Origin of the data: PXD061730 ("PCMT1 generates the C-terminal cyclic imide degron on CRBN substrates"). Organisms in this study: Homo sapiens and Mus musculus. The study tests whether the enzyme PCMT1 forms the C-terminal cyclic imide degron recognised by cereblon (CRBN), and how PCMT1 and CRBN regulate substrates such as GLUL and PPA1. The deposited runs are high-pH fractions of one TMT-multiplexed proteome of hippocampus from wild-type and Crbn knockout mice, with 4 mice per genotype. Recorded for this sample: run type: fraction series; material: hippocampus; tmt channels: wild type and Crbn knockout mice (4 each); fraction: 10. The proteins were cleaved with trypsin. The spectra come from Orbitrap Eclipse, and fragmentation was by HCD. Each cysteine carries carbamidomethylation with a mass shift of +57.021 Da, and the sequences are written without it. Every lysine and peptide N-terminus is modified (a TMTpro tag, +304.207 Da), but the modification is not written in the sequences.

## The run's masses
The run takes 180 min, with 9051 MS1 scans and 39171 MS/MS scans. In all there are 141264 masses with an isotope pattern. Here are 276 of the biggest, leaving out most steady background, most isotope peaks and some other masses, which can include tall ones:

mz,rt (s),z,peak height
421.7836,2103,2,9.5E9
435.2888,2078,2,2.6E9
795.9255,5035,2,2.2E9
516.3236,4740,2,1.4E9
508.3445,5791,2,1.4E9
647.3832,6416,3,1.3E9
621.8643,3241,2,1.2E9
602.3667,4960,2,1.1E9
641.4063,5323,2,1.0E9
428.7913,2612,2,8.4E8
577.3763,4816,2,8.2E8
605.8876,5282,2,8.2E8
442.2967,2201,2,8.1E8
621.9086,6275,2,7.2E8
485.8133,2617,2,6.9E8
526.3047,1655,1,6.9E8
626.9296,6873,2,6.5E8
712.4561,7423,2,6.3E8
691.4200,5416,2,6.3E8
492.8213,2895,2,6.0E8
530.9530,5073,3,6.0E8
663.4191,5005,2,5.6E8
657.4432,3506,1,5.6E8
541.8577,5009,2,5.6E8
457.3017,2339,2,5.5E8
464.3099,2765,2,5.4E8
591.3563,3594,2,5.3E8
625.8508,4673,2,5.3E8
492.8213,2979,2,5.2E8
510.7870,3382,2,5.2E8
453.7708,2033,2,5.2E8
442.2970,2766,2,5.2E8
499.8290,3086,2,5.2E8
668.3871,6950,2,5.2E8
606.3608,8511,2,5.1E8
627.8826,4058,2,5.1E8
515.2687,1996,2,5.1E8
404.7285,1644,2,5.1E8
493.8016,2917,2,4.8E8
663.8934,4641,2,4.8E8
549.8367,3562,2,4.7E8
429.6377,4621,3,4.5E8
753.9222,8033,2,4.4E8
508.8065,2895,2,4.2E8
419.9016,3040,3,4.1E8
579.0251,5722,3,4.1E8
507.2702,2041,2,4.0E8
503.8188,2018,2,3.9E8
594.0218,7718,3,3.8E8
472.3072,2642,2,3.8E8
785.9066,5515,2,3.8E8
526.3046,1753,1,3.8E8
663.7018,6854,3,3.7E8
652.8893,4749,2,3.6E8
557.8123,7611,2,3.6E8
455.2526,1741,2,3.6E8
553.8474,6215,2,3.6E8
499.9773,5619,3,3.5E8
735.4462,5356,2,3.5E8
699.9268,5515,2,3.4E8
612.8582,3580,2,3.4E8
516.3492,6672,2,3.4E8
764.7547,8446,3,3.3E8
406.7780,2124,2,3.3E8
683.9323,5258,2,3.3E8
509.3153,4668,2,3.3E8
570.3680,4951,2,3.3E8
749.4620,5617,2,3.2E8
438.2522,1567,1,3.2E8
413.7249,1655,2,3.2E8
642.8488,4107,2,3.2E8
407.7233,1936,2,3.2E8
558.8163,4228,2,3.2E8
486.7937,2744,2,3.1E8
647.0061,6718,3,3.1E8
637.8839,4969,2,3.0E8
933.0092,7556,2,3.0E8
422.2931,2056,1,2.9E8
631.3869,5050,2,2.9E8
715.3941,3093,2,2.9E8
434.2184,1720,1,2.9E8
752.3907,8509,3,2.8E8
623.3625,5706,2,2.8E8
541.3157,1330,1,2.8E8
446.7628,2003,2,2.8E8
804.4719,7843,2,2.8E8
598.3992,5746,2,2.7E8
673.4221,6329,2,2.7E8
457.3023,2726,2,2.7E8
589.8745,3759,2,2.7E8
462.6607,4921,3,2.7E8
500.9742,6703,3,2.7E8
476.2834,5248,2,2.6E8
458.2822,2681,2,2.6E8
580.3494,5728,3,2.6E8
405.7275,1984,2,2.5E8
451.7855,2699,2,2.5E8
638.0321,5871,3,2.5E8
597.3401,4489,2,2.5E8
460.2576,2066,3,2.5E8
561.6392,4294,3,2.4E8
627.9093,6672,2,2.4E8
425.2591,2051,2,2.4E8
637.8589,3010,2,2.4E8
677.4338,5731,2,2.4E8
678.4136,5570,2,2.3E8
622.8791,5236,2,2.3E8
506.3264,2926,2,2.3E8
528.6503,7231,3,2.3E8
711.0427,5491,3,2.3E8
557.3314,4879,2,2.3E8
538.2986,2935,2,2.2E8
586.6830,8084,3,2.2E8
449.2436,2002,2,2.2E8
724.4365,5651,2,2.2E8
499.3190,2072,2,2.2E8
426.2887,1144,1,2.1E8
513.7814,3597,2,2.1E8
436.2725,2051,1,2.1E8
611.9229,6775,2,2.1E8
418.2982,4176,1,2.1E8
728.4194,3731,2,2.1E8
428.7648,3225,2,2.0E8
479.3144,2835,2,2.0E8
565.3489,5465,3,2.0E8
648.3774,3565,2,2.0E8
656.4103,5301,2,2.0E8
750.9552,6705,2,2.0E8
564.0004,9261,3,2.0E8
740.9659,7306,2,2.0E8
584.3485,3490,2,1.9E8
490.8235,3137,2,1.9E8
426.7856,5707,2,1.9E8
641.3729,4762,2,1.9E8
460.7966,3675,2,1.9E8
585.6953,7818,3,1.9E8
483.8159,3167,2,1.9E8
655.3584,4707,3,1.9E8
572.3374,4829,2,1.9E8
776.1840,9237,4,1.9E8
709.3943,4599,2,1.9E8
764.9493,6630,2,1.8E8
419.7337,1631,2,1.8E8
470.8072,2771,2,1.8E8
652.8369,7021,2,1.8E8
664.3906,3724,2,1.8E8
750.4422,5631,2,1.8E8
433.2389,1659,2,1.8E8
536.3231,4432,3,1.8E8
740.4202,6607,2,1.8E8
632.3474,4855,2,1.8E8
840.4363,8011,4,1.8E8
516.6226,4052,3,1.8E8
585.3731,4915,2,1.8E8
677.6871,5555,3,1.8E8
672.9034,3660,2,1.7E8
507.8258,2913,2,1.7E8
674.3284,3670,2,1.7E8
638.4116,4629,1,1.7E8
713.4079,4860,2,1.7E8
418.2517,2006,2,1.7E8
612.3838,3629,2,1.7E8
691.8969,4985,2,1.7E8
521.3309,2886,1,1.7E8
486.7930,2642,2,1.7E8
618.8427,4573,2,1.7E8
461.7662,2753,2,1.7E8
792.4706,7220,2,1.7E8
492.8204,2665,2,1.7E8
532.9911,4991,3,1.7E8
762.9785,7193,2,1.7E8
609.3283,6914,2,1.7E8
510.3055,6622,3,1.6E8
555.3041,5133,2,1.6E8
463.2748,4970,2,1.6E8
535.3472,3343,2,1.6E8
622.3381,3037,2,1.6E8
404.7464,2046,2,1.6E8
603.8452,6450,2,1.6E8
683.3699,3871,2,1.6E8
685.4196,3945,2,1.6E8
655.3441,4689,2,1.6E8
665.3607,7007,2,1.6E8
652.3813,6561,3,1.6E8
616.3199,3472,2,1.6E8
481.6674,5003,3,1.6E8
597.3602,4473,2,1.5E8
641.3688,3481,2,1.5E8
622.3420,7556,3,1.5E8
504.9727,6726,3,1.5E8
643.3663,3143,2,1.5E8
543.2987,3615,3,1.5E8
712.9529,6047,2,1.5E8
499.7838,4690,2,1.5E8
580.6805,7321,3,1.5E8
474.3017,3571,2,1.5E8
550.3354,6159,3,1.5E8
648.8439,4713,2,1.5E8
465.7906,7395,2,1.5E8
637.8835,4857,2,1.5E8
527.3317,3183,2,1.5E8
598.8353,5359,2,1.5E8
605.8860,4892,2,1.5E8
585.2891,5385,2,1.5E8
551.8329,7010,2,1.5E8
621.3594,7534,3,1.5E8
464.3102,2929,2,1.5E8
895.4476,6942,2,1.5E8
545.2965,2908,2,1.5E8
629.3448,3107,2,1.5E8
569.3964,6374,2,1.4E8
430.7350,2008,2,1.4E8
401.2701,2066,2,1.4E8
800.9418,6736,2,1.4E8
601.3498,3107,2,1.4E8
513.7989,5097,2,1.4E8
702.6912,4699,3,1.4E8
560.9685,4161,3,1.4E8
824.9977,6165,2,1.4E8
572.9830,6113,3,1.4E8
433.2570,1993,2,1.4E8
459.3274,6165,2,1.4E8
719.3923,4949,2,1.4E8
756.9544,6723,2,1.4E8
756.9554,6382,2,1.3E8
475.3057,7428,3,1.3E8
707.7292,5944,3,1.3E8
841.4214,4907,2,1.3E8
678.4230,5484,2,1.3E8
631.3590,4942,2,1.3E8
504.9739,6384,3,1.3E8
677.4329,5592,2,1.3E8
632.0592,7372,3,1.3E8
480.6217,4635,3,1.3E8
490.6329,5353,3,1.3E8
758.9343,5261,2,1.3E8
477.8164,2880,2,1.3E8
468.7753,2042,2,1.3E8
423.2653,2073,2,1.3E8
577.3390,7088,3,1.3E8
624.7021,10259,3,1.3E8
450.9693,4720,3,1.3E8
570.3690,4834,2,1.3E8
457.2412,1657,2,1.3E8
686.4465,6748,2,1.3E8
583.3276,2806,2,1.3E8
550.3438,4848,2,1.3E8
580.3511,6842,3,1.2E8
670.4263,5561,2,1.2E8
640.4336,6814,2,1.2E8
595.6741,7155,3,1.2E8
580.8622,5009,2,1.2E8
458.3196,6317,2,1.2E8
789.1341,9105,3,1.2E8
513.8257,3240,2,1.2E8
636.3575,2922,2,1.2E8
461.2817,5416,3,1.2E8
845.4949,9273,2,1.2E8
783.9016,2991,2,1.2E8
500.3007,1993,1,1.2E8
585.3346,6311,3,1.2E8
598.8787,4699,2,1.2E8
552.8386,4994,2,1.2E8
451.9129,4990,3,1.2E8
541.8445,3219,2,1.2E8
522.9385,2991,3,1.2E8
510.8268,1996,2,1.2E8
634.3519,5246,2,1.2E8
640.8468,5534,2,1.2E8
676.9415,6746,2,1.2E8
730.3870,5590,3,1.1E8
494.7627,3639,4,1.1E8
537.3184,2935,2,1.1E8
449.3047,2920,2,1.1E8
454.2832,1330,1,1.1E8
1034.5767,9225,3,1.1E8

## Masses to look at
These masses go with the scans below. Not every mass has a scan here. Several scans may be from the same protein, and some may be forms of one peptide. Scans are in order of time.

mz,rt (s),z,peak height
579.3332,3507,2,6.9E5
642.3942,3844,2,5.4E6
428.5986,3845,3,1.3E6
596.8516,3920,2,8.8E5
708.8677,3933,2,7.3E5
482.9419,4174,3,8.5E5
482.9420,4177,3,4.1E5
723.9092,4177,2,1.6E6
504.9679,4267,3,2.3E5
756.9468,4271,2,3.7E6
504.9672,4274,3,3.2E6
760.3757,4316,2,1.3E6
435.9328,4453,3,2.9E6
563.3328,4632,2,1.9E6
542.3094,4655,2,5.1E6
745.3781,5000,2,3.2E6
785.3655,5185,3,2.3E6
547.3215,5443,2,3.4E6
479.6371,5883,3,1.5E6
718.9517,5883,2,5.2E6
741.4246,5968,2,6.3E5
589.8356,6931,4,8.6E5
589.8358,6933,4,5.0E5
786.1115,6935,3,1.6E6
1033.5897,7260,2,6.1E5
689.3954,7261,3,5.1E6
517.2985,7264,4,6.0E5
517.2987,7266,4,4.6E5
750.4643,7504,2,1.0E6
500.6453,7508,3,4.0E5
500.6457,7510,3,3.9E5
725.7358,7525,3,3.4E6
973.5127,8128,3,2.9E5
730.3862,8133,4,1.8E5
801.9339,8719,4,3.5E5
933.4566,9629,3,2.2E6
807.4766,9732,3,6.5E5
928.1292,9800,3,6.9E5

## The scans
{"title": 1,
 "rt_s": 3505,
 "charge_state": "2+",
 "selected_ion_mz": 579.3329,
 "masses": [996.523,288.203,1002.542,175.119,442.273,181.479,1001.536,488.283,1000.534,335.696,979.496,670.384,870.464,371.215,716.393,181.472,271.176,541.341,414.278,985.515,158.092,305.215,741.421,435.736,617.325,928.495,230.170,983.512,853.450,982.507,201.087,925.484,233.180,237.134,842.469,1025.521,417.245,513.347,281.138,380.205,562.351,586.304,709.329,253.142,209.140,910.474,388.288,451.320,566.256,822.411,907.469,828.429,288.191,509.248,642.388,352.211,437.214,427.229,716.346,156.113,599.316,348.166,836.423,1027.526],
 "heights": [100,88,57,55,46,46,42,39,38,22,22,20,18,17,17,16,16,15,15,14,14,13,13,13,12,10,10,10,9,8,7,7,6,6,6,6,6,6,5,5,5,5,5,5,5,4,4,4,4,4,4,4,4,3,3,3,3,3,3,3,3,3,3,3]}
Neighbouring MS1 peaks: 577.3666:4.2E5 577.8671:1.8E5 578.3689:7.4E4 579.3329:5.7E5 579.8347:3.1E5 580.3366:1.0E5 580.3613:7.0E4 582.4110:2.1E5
Possible identities:
1. HVEAELR 99%
Ion assignments:
y1-NH3 158.092
y1 175.119
internal EA 201.087
y2-NH3 271.176
y2 288.203
whole tag 305.215
b4²⁺ 371.215
a1 414.278
y3 417.245
b5²⁺ 435.736
b1 442.273
y4 488.283
a2 513.347
b2 541.341
y5-H2O 599.316
y5 617.325
a3 642.388
b3 670.384
y6 716.393
b4 741.421
a5 842.469
b5 870.464

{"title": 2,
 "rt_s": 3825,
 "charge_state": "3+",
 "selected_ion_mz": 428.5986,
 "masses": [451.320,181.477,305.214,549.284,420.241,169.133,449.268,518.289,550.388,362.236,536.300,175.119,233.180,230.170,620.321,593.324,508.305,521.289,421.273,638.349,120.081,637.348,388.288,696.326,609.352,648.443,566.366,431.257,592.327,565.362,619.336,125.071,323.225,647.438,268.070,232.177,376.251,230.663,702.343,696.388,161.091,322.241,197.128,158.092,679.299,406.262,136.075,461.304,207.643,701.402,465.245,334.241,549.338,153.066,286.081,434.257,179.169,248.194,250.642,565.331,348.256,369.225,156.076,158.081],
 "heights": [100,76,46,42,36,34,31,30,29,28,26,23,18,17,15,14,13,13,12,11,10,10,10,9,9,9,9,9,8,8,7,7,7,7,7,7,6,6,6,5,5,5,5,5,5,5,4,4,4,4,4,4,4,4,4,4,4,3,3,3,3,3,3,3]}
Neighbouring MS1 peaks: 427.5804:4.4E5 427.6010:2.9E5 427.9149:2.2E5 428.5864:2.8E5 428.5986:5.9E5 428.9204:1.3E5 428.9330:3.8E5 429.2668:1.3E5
Possible identities:
1. GSSTPVK 90%
Ion assignments:
whole tag 305.214
a1 334.241
b1 362.236
a2 421.273
b2-H2O 431.257
b2 449.268
y1 451.320
a3 508.305
b3-H2O 518.289
b3 536.300
y2 550.388
a4 609.352
b4-H2O 619.336
b4 637.348
y3 647.438

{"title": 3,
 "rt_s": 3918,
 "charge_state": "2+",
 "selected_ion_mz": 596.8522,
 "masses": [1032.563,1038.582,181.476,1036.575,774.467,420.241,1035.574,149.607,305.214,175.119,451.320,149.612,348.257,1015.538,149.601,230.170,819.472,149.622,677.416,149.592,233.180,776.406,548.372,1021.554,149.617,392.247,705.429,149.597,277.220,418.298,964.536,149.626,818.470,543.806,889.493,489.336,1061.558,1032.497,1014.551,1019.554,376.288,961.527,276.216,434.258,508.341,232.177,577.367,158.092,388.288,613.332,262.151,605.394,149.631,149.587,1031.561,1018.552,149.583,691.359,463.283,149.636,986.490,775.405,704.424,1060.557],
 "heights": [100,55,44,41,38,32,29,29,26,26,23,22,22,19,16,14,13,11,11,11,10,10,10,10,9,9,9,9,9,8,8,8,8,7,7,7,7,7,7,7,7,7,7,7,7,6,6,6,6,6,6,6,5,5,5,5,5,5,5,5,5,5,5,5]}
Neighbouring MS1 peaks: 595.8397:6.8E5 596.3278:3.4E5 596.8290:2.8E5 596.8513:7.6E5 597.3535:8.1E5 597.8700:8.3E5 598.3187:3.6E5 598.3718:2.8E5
Possible identities:
1. LASQNISR 90%
Ion assignments:
y1-NH3 158.092
y1 175.119
y2 262.151
whole tag 305.214
b1 418.298
b2 489.336
a3 548.372
b4 704.424
y7 775.405
b5 818.470

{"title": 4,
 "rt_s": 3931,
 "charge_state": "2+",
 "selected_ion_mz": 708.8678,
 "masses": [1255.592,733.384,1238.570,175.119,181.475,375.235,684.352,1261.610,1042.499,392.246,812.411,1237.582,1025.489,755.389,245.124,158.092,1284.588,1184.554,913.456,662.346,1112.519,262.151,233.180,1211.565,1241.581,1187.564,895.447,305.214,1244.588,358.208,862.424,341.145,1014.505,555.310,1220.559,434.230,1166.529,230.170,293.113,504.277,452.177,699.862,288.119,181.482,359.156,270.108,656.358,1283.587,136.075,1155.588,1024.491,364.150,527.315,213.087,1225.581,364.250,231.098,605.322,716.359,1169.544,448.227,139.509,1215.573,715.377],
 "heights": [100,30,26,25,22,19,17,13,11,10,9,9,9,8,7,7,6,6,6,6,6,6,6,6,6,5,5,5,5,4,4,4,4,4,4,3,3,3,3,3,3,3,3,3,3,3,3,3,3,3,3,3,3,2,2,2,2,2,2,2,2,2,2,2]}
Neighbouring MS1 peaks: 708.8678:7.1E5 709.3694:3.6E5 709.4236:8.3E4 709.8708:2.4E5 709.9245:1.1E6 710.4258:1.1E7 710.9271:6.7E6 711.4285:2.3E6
Possible identities:
1. SYEAGTEISR 99%
Ion assignments:
imm. Y 136.075
y1-NH3 158.092
y1 175.119
internal TE-H2O 213.087
internal TE 231.098
y2-NH3 245.124
y2 262.151
internal GTE-H2O 270.108
internal GTE 288.119
internal YE 293.113
whole tag 305.214
y3-NH3 358.208
internal EAGT 359.156
internal YEA 364.150
a1 364.250
y3 375.235
b1 392.246
y4 504.277
a2 527.315
b2 555.310
y5 605.322
a3 656.358
y6 662.346
b3 684.352
precursor-H2O²⁺ 699.862
y7-H2O 715.377
y7-NH3 716.359
y7 733.384
b4 755.389
b5 812.411
y8 862.424
b6-H2O 895.447
b6 913.456
a7 1014.505
b7-H2O 1024.491
y9 1025.489
b7 1042.499
b8 1155.588

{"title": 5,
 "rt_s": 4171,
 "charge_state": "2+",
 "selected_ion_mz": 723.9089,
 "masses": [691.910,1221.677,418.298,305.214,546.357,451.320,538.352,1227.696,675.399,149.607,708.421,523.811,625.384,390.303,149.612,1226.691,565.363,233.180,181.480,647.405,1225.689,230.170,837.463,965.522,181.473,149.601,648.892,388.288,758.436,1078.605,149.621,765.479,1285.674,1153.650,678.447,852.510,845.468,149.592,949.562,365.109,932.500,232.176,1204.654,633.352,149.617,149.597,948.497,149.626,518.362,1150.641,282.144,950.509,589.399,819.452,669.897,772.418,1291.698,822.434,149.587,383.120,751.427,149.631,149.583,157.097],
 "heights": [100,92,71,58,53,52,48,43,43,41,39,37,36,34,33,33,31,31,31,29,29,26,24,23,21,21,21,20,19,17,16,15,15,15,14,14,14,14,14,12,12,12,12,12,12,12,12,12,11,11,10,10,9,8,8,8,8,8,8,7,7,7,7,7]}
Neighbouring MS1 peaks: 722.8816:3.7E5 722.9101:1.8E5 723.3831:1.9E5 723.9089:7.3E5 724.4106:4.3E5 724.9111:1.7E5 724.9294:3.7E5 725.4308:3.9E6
Possible identities:
1. LQEM[Oxidation]SSK 99%
Ion assignments:
whole tag 305.214
a1 390.303
b1 418.298
y1 451.320
a2 518.362
y2 538.352
b2 546.357
y3 625.384
a3 647.405
b3 675.399
precursor-CH4SO²⁺ 691.910
y4-CH4SO 708.421
b4-CH4SO 758.436
y4 772.418
b4 822.434
y5-CH4SO 837.463
b5-CH4SO 845.468
b6-CH4SO 932.500
y6-CH4SO 965.522

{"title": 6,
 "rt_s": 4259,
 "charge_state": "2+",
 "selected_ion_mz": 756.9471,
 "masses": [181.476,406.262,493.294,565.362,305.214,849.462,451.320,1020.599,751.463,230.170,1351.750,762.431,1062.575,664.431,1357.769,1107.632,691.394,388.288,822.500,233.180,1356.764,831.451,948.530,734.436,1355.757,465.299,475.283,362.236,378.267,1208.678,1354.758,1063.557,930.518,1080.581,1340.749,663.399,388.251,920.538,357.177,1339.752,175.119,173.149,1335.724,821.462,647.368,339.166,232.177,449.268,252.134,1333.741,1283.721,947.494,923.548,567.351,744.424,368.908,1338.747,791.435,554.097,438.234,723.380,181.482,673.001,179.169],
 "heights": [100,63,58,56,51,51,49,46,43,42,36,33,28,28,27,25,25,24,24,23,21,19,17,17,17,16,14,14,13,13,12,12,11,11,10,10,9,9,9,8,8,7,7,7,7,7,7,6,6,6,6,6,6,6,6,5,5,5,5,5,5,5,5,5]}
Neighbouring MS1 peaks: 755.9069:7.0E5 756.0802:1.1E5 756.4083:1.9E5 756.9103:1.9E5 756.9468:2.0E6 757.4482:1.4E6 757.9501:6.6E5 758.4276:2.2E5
Possible identities:
1. TSPTASVNK 99%
Ion assignments:
whole tag 305.214
internal SPTA 357.177
a1 378.267
b1 406.262
y1 451.320
a2 465.299
b2-H2O 475.283
b2 493.294
y2 565.362
a4 663.399
y3 664.431
b4 691.394
y4-NH3 734.436
b5-H2O 744.424
y4 751.463
b5 762.431
a6 821.462
y5 822.500
b6-H2O 831.451
b6 849.462
a7 920.538
y6 923.548
b7-H2O 930.518
b7 948.530
y7 1020.599
b8 1062.575
y8 1107.632

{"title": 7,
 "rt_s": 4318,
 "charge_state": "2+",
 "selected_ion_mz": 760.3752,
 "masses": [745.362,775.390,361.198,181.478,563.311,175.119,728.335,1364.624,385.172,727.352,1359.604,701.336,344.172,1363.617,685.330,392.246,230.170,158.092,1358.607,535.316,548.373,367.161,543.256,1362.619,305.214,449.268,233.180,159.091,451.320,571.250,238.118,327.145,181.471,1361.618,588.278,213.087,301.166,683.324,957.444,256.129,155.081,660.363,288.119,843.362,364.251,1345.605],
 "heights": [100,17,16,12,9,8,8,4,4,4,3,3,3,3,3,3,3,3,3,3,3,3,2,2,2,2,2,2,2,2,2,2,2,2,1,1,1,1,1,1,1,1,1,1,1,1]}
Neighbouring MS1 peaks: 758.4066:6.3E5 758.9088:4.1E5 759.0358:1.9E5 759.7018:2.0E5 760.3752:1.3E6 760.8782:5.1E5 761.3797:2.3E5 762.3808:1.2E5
Possible identities:
1. SGNPDPGTEWR 99%
Ion assignments:
internal PG 155.081
y1-NH3 158.092
imm. W 159.091
y1 175.119
internal PD 213.087
internal PGT-H2O 238.118
internal PGT 256.129
internal GTE 288.119
whole tag 305.214
y2-NH3 344.172
y2 361.198
a1 364.251
internal PDPG 367.161
internal PGTE 385.172
b1 392.246
b2 449.268
a3 535.316
b3 563.311
internal PGTEW 571.250
b4 660.363
y6-H2O 727.352
y6-NH3 728.335
y6 745.362
b5 775.390
y7-NH3 843.362
y8 957.444

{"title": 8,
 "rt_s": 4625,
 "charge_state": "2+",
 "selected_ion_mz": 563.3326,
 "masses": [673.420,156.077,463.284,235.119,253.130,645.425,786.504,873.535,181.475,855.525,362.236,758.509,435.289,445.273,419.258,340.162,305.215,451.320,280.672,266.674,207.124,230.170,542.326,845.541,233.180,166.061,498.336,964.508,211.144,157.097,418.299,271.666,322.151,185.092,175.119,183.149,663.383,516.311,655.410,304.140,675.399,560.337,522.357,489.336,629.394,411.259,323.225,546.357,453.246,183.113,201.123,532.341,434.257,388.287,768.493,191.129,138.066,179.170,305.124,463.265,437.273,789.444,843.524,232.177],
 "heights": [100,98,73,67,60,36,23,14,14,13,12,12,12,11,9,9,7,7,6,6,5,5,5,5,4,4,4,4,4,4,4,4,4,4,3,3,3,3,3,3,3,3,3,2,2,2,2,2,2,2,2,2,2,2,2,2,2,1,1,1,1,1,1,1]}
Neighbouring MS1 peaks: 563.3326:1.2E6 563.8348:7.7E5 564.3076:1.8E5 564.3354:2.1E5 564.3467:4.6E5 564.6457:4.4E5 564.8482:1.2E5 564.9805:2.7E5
Possible identities:
1. GTPLISPH 99%
Ion assignments:
y1-H2O 138.066
y1 156.077
internal SP-CO 157.097
internal IS-H2O 183.113
internal PL-CO 183.149
internal SP 185.092
internal IS 201.123
internal PL 211.144
y2-H2O 235.119
y2 253.130
whole tag 305.215
y3-H2O 322.151
y3 340.162
b1 362.236
internal PLIS 411.259
a2 435.289
b2-H2O 445.273
y4 453.246
b2 463.284
a3 532.341
b3-H2O 542.326
b3 560.337
a4 645.425
b4-H2O 655.410
y6 663.383
b4 673.420
a5 758.509
b5-H2O 768.493
b5 786.504
a6 845.541
b6-H2O 855.525
b6 873.535

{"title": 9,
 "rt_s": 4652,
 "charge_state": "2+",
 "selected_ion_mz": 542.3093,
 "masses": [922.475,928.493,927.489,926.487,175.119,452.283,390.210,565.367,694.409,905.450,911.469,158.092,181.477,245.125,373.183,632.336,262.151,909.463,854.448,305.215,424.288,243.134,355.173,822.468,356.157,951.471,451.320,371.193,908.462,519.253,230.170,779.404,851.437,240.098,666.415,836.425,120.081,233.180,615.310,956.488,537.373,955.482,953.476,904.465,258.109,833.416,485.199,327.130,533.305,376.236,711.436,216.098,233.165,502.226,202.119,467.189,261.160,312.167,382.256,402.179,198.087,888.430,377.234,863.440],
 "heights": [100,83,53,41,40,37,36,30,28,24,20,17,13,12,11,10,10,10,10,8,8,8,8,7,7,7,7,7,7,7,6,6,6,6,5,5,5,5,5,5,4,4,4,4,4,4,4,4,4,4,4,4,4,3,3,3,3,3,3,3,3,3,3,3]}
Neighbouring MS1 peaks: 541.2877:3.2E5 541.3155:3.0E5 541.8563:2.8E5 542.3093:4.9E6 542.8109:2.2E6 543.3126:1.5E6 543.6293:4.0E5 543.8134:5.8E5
Possible identities:
1. FLEAGSR 98%
Ion assignments:
imm. F 120.081
y1-NH3 158.092
y1 175.119
internal AGS-H2O 198.087
internal AGS 216.098
internal EAG-H2O 240.098
y2-NH3 245.125
internal EAG 258.109
y2 262.151
whole tag 305.215
internal LEAG 371.193
y4-NH3 373.183
y4 390.210
a1 424.288
b1 452.283
y5-NH3 502.226
y5 519.253
precursor-H2O²⁺ 533.305
a2 537.373
b2 565.367
y6-NH3 615.310
y6 632.336
a3 666.415
b3 694.409
b5 822.468

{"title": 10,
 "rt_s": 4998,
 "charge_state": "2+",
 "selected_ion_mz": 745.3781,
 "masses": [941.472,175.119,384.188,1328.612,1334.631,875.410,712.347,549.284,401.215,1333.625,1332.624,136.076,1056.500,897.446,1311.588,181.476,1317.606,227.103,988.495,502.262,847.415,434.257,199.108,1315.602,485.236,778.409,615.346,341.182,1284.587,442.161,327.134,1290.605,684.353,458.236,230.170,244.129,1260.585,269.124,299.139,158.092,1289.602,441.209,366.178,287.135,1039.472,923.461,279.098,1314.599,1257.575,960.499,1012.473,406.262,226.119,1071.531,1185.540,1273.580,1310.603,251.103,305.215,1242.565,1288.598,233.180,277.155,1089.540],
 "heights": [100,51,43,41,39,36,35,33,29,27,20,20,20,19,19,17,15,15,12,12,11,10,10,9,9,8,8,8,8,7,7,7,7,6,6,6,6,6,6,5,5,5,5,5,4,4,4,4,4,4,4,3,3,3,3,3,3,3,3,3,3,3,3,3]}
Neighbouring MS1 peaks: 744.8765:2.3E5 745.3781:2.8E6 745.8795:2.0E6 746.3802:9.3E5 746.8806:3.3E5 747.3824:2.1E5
Possible identities:
1. EDYYLTPER 99%
Ion assignments:
imm. Y 136.076
y1-NH3 158.092
y1 175.119
internal TP 199.108
internal PE 227.103
internal DY-CO 251.103
internal YL 277.155
internal DY 279.098
y2-NH3 287.135
internal YY-CO 299.139
whole tag 305.215
internal YY 327.134
y3-NH3 384.188
y3 401.215
a1 406.262
b1 434.257
internal DYY 442.161
y4-NH3 485.236
y4 502.262
b2 549.284
y5 615.346
a3 684.353
b3 712.347
y6 778.409
a4 847.415
b4 875.410
y7-H2O 923.461
y7 941.472
a5 960.499
b5 988.495
y8-NH3 1039.472
y8 1056.500
b6-H2O 1071.531
b6 1089.540

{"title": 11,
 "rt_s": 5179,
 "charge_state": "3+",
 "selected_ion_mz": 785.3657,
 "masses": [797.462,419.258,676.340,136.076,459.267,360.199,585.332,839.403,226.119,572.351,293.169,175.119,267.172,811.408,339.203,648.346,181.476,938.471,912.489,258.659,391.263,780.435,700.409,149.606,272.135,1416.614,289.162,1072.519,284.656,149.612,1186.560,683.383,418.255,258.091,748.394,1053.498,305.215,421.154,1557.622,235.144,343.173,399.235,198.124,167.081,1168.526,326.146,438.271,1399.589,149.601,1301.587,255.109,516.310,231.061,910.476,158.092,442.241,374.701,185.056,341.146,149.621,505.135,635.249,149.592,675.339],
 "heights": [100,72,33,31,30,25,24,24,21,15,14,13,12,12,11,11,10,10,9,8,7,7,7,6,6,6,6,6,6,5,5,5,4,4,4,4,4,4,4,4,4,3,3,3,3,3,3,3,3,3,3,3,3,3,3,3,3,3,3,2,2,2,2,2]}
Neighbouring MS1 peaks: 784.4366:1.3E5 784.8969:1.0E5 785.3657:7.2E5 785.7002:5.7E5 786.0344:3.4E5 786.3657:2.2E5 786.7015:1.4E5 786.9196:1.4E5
Possible identities:
1. NPCYVDDNCDPQIVANR 99%
Ion assignments:
imm. Y 136.076
y1-NH3 158.092
y1 175.119
internal PQ-CO 198.124
internal PQ 226.119
internal DD 231.061
internal PC 258.091
y2-NH3 272.135
y2 289.162
whole tag 305.215
internal PQI 339.203
internal DPQ 341.146
y3-NH3 343.173
y3 360.199
a1 391.263
y7²⁺ 399.235
b1 419.258
internal PCY 421.154
internal PQIV 438.271
y4-NH3 442.241
y4 459.267
internal DDNC 505.135
b2 516.310
y5 572.351
internal PCYVD 635.249
a3 648.346
b3 676.340
y6-NH3 683.383
y6 700.409
y7-NH3 780.435
y7 797.462
a4 811.408
b4 839.403
a5 910.476
y8 912.489
b5 938.471
b6 1053.498
y9 1072.519
b7 1168.526
y10 1186.560
y11 1301.587
y12-NH3 1399.589
y12 1416.614
b10 1557.622

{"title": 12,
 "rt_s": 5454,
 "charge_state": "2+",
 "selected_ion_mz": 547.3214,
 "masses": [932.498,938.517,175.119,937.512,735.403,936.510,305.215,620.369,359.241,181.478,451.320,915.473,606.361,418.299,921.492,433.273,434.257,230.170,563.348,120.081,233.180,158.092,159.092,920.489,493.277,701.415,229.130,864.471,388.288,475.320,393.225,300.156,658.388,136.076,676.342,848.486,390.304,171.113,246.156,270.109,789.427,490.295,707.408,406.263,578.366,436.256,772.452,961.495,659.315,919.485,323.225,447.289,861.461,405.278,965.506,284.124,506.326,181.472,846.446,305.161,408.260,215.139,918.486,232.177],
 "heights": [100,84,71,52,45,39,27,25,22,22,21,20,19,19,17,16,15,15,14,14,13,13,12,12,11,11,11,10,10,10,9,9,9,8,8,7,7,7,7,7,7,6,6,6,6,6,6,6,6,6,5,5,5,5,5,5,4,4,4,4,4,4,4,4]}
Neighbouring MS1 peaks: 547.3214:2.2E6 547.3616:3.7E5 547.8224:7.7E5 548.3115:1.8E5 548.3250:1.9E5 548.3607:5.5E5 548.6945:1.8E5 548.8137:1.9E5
Possible identities:
1. MGLEIAR 98%
Ion assignments:
y1-NH3 158.092
y1 175.119
y2-NH3 229.130
y2 246.156
internal GLE 300.156
whole tag 305.215
y3 359.241
a1 408.260
b1 436.256
b2 493.277
a3 578.366
b3 606.361
y6 658.388
a4 707.408
b4 735.403
b5 848.486

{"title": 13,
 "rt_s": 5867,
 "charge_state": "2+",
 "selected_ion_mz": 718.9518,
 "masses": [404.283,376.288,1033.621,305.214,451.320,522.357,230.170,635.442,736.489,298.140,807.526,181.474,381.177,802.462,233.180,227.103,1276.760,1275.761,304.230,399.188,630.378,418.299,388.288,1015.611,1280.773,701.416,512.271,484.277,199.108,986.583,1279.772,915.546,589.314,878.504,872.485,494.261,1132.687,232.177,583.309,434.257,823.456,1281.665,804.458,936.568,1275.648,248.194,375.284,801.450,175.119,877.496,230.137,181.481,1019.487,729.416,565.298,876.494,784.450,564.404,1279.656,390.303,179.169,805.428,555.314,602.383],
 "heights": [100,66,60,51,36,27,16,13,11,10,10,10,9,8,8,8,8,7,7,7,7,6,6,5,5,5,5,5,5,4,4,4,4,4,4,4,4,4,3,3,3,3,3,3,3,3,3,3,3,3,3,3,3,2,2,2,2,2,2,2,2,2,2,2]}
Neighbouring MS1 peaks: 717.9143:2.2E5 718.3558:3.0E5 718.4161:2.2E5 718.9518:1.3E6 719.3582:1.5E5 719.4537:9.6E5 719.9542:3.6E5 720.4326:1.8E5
Possible identities:
1. VPEATLAK 99%
Ion assignments:
internal PE-CO 199.108
internal PE 227.103
internal PEA 298.140
whole tag 305.214
a1 376.288
internal PEAT 399.188
b1 404.283
y1 451.320
internal PEATL 512.271
y2 522.357
internal PEATLA 583.309
a3 602.383
b3 630.378
y3 635.442
b4 701.416
y4 736.489
b5-H2O 784.450
b5 802.462
y5 807.526
b6 915.546
y6 936.568
b7 986.583
y7-H2O 1015.611
y7 1033.621

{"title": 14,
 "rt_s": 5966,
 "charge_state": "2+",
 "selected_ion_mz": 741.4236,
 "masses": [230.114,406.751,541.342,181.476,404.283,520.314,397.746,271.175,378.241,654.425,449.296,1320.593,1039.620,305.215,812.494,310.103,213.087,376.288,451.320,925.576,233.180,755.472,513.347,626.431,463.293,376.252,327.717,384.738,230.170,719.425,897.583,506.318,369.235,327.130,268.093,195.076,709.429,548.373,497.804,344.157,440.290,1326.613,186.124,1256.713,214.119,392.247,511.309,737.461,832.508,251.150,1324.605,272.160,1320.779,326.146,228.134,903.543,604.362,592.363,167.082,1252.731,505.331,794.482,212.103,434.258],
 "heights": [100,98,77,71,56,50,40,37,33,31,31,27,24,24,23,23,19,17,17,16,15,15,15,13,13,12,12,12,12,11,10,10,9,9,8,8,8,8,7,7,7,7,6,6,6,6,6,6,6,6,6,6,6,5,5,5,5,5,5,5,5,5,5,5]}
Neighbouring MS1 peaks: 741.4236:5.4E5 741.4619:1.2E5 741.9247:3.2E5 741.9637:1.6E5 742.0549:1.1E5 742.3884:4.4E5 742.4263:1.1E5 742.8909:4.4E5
Possible identities:
1. VHLTGINVNPN 99%
Ion assignments:
internal NV-CO 186.124
y2-H2O 212.103
y2-NH3 213.087
internal NV 214.119
internal IN 228.134
y2 230.114
internal HL 251.150
internal LTG 272.160
whole tag 305.215
y3-H2O 326.146
y3-NH3 327.130
y3 344.157
a1 376.288
b5-H2O²⁺ 397.746
b1 404.283
b5²⁺ 406.751
b6²⁺ 463.293
b7-H2O²⁺ 511.309
a2 513.347
b7²⁺ 520.314
b2 541.342
a3 626.431
b3 654.425
b4-H2O 737.461
b4 755.472
b5-H2O 794.482
b5 812.494
a6 897.583
b6 925.576
b7 1039.620
b9 1252.731

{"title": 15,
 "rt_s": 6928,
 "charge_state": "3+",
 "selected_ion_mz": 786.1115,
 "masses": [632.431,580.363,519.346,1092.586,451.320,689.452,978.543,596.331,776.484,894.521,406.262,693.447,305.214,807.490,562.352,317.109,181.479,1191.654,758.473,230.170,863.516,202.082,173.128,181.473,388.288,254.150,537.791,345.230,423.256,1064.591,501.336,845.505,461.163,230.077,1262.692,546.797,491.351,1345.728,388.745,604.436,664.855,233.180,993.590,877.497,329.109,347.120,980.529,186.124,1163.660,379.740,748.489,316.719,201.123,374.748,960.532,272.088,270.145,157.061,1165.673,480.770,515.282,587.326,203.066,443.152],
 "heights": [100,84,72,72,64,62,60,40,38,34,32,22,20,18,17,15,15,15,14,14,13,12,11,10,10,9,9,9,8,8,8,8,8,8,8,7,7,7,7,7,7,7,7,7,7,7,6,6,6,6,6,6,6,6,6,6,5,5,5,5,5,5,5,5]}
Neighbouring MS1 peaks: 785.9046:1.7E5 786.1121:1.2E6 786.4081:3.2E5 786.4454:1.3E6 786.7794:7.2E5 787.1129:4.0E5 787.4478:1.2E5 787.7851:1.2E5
Possible identities:
1. TLLGSSDNVATVSNIEK 99%
Ion assignments:
internal TV-CO 173.128
internal TV 201.123
internal SN 202.082
internal SD 203.066
internal DN 230.077
whole tag 305.214
internal SDN 317.109
internal GSSD 347.120
b1 406.262
y1 451.320
a2 491.351
b2-H2O 501.336
b2 519.346
y2-H2O 562.352
y2 580.363
a3 604.436
b3 632.431
b4 689.452
y3 693.447
a5 748.489
b5-H2O 758.473
b5 776.484
y4 807.490
b6-H2O 845.505
b6 863.516
y5-NH3 877.497
y5 894.521
b7-H2O 960.532
b7 978.543
y6 993.590
a8 1064.591
b8 1092.586
a9 1163.660
y8 1165.673
b9 1191.654
b10 1262.692
b11-H2O 1345.728

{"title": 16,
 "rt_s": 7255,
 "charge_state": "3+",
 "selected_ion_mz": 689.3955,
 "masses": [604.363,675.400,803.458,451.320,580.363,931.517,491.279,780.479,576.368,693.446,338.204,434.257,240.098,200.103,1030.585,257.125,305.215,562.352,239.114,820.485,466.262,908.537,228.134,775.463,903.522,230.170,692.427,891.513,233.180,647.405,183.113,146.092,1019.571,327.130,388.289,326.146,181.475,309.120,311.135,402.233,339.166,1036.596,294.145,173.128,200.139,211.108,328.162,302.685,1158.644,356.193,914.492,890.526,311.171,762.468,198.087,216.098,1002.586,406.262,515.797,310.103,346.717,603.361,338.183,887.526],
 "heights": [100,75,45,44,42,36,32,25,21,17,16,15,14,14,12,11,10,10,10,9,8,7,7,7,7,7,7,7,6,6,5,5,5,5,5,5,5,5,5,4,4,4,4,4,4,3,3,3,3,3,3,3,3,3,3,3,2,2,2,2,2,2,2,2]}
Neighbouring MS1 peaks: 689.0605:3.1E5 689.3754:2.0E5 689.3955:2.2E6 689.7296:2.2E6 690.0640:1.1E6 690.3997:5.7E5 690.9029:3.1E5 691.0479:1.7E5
Possible identities:
1. EGLAQQVQQSLEK 99%
Ion assignments:
internal QS-H2O 198.087
internal AQ 200.103
internal QV-CO 200.139
internal QS 216.098
internal QV 228.134
internal QQ 257.125
whole tag 305.215
internal AQQ 328.162
internal QQV 356.193
a1 406.262
b1 434.257
y1 451.320
b2 491.279
y2-H2O 562.352
a3 576.368
y2 580.363
b3 604.363
a4 647.405
b4 675.400
y3 693.446
y4-H2O 762.468
a5 775.463
y4 780.479
b5 803.458
y5-H2O 890.526
y5-NH3 891.513
a6 903.522
y5 908.537
b6-NH3 914.492
b6 931.517
a7 1002.586
y6-NH3 1019.571
b7 1030.585
y6 1036.596
b8 1158.644

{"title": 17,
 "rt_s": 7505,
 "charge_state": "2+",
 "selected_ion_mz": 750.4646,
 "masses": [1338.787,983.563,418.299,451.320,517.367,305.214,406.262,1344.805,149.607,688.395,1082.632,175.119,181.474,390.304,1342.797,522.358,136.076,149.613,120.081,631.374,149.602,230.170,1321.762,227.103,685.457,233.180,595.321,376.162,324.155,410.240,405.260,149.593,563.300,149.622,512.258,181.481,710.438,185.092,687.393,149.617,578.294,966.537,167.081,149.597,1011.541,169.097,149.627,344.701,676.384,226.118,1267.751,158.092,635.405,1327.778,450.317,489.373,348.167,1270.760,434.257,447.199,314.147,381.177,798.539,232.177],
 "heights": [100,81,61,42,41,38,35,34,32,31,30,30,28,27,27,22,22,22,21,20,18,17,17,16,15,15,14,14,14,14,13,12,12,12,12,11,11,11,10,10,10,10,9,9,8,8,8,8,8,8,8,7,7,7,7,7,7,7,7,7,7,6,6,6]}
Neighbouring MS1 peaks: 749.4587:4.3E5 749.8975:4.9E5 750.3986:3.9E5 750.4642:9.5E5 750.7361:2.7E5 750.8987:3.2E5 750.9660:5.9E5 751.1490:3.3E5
Possible identities:
1. LVPALQNAITR 99%
Ion assignments:
y1-NH3 158.092
y1 175.119
whole tag 305.214
internal QNA 314.147
a1 390.304
internal PALQ 410.240
b1 418.299
a2 489.373
b2 517.367
internal PALQNA 595.321
b4 685.457
b5 798.539
y9-NH3 966.537
y9 983.563
y10 1082.632
Likely co-fragmented peptide: TPQGPPEIYSDTQFPSLQSTAK, 4+, precursor 750.90. Ions: y1 451.320, y2 522.358, b3 631.374, b4 688.395, y4 710.438, b7 1011.541

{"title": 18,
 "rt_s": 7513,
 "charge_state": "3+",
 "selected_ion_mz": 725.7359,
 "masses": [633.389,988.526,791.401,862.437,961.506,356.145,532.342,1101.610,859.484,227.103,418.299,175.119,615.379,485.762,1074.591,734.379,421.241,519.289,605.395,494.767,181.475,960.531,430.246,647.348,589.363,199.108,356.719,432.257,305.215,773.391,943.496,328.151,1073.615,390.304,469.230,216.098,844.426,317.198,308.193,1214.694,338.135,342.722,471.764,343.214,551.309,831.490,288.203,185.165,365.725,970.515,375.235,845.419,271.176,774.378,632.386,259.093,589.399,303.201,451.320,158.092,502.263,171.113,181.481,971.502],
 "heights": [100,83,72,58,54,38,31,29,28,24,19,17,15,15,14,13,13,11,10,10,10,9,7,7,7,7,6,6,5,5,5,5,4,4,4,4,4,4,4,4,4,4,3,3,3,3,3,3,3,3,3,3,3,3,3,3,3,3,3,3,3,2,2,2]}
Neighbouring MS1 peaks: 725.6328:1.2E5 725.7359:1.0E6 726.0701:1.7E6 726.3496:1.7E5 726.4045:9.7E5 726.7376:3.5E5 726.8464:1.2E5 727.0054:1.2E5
Possible identities:
1. LNTPEELIVAGSQSGSIR 99%
Ion assignments:
y1-NH3 158.092
internal VA 171.113
y1 175.119
internal TP 199.108
internal NT 216.098
internal PE 227.103
internal EE 259.093
y2-NH3 271.176
y2 288.203
whole tag 305.215
internal TPE 328.151
internal PEE-H2O 338.135
internal PEE 356.145
y3 375.235
a1 390.304
b1 418.299
y4 432.257
internal PEEL 469.230
y5-NH3 502.263
y5 519.289
b2 532.342
a3 605.395
b3-H2O 615.379
b3 633.389
y6 647.348
y7 734.379
y8-H2O 773.391
y8-NH3 774.378
y8 791.401
a5 831.490
y9-H2O 844.426
y9-NH3 845.419
b5 859.484
y9 862.437
y10-H2O 943.496
a6 960.531
y10 961.506
b6-H2O 970.515
b6-NH3 971.502
b6 988.526
a7 1073.615
y11 1074.591
b7 1101.610
b8 1214.694

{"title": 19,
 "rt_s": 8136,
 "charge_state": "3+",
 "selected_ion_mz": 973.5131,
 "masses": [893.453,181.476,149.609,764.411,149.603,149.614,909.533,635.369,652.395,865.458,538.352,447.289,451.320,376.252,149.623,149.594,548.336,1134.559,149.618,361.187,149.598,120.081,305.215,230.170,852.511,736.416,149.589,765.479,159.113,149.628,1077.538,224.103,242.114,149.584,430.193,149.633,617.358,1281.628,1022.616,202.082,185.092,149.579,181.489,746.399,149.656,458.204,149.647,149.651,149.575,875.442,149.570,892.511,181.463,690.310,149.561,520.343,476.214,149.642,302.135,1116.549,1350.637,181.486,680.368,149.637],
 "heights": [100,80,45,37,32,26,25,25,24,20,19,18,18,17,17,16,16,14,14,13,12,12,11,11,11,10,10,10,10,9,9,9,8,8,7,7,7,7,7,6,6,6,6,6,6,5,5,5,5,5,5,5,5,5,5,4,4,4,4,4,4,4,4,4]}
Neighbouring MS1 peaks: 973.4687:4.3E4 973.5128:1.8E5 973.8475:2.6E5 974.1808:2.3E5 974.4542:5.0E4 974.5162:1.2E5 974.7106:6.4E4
Possible identities:
1. AATSEEPSGFSVDSNLLGSLNSK 99%
Ion assignments:
imm. F 120.081
internal PS 185.092
internal SN 202.082
internal PSG-H2O 224.103
internal PSG 242.114
internal SVD 302.135
whole tag 305.215
b1 376.252
internal DSNL 430.193
b2 447.289
y1 451.320
internal PSGFS 476.214
a3 520.343
y2 538.352
b3 548.336
b4-H2O 617.358
b4 635.369
y3 652.395
a5 736.416
b5-H2O 746.399
b5 764.411
y4 765.479
y5 852.511
a6 865.458
b6-H2O 875.442
y6-NH3 892.511
b6 893.453
y6 909.533
y7 1022.616
b8 1077.538
b9-H2O 1116.549
b9 1134.559
b10 1281.628

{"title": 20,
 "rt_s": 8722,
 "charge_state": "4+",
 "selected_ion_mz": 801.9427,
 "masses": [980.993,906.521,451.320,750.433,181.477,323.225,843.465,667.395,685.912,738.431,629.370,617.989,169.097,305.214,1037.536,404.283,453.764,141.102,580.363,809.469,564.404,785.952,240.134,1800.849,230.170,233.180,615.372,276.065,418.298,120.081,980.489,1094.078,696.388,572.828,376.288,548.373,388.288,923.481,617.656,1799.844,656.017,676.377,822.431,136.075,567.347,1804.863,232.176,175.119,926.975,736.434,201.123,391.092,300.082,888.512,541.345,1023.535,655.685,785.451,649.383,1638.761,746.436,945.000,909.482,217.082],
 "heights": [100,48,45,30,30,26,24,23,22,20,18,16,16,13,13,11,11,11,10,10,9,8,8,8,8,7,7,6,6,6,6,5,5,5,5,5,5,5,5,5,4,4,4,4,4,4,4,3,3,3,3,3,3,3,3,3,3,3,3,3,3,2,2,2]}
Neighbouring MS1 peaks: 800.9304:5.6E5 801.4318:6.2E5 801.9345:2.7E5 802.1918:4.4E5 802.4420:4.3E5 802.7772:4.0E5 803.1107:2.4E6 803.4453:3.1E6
Possible identities: none found

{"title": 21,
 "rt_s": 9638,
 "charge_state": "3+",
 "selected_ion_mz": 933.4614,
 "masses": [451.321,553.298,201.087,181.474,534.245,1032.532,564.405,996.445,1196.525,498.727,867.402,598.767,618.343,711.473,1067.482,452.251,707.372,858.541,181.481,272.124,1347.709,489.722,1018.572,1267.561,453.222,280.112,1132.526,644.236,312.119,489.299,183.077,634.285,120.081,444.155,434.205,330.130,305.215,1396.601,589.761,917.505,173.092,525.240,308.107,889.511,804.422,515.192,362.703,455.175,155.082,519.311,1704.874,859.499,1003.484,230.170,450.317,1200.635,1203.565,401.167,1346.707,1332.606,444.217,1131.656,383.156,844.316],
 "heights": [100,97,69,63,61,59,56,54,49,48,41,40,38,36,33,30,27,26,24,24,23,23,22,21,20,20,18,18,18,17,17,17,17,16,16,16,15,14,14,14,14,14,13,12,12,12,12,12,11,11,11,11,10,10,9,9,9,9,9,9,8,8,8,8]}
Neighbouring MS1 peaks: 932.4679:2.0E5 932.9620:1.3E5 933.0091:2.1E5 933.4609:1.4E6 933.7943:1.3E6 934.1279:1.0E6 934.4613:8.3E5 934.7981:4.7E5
Possible identities:
1. M[Oxidation]TPGCEAEAEAEALCFFIK 99%
Ion assignments:
imm. F 120.081
internal AEA 272.124
whole tag 305.215
internal EAE-H2O 312.119
internal EAE 330.130
internal EAEA 401.167
internal PGCE 444.155
y1 451.321
b1 452.251
internal CFF 455.175
b2-CH4SO 489.299
internal PGCEA 515.192
b2 553.298
y2 564.405
internal PGCEAE 644.236
b4 707.372
y3 711.473
y4 858.541
b5 867.402
b6 996.445
b7-CH4SO 1003.484
y5 1018.572
b7 1067.482
y6 1131.656
b8-CH4SO 1132.526
b8 1196.525
b9-CH4SO 1203.565
b9 1267.561
b10-CH4SO 1332.606
b10 1396.601

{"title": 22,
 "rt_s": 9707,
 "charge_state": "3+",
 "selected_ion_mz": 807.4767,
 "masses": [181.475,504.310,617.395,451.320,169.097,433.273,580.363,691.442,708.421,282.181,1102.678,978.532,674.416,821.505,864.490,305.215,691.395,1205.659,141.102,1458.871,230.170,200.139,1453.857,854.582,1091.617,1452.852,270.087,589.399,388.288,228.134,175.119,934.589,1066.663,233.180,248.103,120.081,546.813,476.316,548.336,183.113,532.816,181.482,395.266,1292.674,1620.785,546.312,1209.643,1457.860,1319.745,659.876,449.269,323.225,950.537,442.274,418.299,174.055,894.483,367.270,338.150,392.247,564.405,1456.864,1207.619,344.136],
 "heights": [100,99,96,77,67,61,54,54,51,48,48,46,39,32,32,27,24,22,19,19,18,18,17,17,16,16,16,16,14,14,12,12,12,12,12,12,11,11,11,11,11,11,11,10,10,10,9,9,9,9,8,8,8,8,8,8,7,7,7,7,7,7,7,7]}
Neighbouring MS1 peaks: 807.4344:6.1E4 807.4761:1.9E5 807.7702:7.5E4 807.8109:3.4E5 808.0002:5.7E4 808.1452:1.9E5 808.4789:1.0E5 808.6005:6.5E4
Possible identities:
1. QAIGW[Trp->Kynurenin]NINIPALLQEK 90%
Ion assignments:
internal PA-CO 141.102
internal PA 169.097
internal NI-CO 200.139
internal NI 228.134
internal GW[Trp->Kynurenin] 248.103
internal IPA 282.181
whole tag 305.215
internal IPAL 395.266
b1 433.273
y1 451.320
a2 476.316
b2 504.310
y2 580.363
a3 589.399
b3 617.395
b4 674.416
y3-NH3 691.395
y3 708.421
y4 821.505
b5 864.490
y5 934.589
a6 950.537
b6 978.532
b7 1091.617
y7 1102.678
b8 1205.659

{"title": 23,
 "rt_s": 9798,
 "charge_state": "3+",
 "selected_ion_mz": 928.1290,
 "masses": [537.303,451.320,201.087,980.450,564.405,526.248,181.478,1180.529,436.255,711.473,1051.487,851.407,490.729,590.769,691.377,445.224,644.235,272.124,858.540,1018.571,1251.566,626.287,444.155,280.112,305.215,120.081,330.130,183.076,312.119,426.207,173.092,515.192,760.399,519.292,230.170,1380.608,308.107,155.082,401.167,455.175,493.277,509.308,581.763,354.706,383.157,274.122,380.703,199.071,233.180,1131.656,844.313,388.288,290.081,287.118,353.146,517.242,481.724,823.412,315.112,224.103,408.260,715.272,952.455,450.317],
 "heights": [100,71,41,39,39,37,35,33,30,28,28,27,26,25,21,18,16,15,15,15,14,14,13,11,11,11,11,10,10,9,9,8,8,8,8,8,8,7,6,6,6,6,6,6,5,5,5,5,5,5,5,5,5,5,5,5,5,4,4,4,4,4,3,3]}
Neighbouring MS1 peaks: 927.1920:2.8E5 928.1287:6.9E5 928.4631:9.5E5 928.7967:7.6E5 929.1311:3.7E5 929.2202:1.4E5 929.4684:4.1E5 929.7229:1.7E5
Against scan 21, this peptide measures about 16.00 Da lighter. The peaks in common include scan 21's y1, y2, y3, y4, y5 and y6. Moved by the same mass: that scan's b1 to 436.255, b2 to 537.303, b4 to 691.377, b5 to 851.407, b6 to 980.450.
Possible identities:
1. MTPGCEAEAEAEALCFFIK 99%
Ion assignments:
imm. F 120.081
internal PG 155.082
internal EA-CO 173.092
internal EA-H2O 183.076
internal EA 201.087
internal AEA 272.124
internal LC 274.122
internal CF-CO 280.112
internal CE 290.081
whole tag 305.215
internal CF 308.107
internal EAE-H2O 312.119
internal PGC 315.112
internal EAE 330.130
internal EAEA 401.167
a1 408.260
b1 436.255
internal PGCE 444.155
y1 451.320
internal CFF 455.175
a2 509.308
internal PGCEA 515.192
b2-H2O 519.292
b2 537.303
y2 564.405
internal PGCEAE 644.235
b4 691.377
y3 711.473
a5 823.412
b5 851.407
y4 858.540
a6 952.455
b6 980.450
y5 1018.571
b7 1051.487
y6 1131.656
b8 1180.529
b9 1251.566
b10 1380.608

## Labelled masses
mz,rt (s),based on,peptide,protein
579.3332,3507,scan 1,HVEAELR,Ppp1r21
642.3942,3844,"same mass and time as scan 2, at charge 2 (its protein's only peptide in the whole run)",GSSTPVK,Dctn6 (rests on one peptide)
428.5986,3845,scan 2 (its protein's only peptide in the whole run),GSSTPVK,Dctn6 (rests on one peptide)
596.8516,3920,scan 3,LASQNISR,Ppp1r21
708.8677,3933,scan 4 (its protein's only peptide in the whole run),SYEAGTEISR,Bbox1 (rests on one peptide)
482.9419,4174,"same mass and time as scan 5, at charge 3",LQEM[Oxidation]SSK,Fasn (or a close relative)
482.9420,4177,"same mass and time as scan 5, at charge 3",LQEM[Oxidation]SSK,Fasn (or a close relative)
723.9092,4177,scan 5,LQEM[Oxidation]SSK,Fasn (or a close relative)
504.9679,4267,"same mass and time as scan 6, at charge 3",TSPTASVNK,Fam169a
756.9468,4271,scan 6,TSPTASVNK,Fam169a
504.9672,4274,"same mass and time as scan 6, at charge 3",TSPTASVNK,Fam169a
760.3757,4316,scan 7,SGNPDPGTEWR,Lmtk3
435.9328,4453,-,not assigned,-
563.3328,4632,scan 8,GTPLISPH,Fasn
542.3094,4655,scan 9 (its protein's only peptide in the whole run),FLEAGSR,TPGS1 (rests on one peptide)
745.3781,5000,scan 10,EDYYLTPER,Lmtk3
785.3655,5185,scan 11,NPCYVDDNCDPQIVANR,Aldh3b1
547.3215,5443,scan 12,MGLEIAR,Lmtk3
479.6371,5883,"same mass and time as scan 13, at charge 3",VPEATLAK,Fam169a
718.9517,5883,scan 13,VPEATLAK,Fam169a
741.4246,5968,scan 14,VHLTGINVNPN,Fasn
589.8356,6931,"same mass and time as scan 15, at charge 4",TLLGSSDNVATVSNIEK,Fam169a
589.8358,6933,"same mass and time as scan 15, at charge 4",TLLGSSDNVATVSNIEK,Fam169a
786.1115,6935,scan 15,TLLGSSDNVATVSNIEK,Fam169a
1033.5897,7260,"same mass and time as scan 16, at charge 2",EGLAQQVQQSLEK,Ppp1r21
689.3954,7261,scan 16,EGLAQQVQQSLEK,Ppp1r21
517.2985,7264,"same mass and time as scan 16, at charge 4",EGLAQQVQQSLEK,Ppp1r21
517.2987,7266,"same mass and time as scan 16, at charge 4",EGLAQQVQQSLEK,Ppp1r21
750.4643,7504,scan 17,LVPALQNAITR,Aldh3b1 (or a close relative)
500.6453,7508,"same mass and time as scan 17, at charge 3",LVPALQNAITR,Aldh3b1 (or a close relative)
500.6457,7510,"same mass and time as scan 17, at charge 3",LVPALQNAITR,Aldh3b1 (or a close relative)
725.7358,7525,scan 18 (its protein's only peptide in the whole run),LNTPEELIVAGSQSGSIR,Katnb1 (rests on one peptide)
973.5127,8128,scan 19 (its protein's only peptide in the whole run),AATSEEPSGFSVDSNLLGSLNSK,Arhgef17 (rests on one peptide)
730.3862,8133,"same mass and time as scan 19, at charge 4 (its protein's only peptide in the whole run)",AATSEEPSGFSVDSNLLGSLNSK,Arhgef17 (rests on one peptide)
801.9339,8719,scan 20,not assigned,-
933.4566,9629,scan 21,M[Oxidation]TPGCEAEAEAEALCFFIK,Fasn
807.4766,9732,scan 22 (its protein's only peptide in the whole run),QAIGW[Trp->Kynurenin]NINIPALLQEK,Wdr37 (rests on one peptide)
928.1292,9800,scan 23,MTPGCEAEAEAEALCFFIK,Fasn

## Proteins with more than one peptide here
- Scans 1, 3 and 16: 3 peptides of Protein phosphatase 1 regulatory subunit 21 (Ppp1r21, Q3TDD9). These scans cover residues 135-141, 559-571 and 719-726 of its 780 residues.
- Scans 5, 8, 14, 21 and 23: 4 peptides of Fatty acid synthase (Fasn, P19096). These scans cover residues 803-813, 826-833, 2181-2187 and 2348-2366 of its 2504 residues. 1 of the peptides could also come from a close relative.
- Scans 6, 13 and 15: 3 peptides of Soluble lamin-associated protein of 75 kDa (Fam169a, Q5XG69). These scans cover residues 358-366, 478-485 and 519-535 of its 665 residues.
- Scans 7, 10 and 12: 3 peptides of Serine/threonine-protein kinase LMTK3 (Lmtk3, Q5XJV6). These scans cover residues 246-252, 294-302 and 1055-1065 of its 1424 residues.
- Scans 11 and 17: 2 peptides of Aldehyde dehydrogenase family 3 member B1 (Aldh3b1, Q80VQ0). These scans cover residues 215-231 and 260-270 of its 468 residues. 1 of the peptides could also come from a close relative.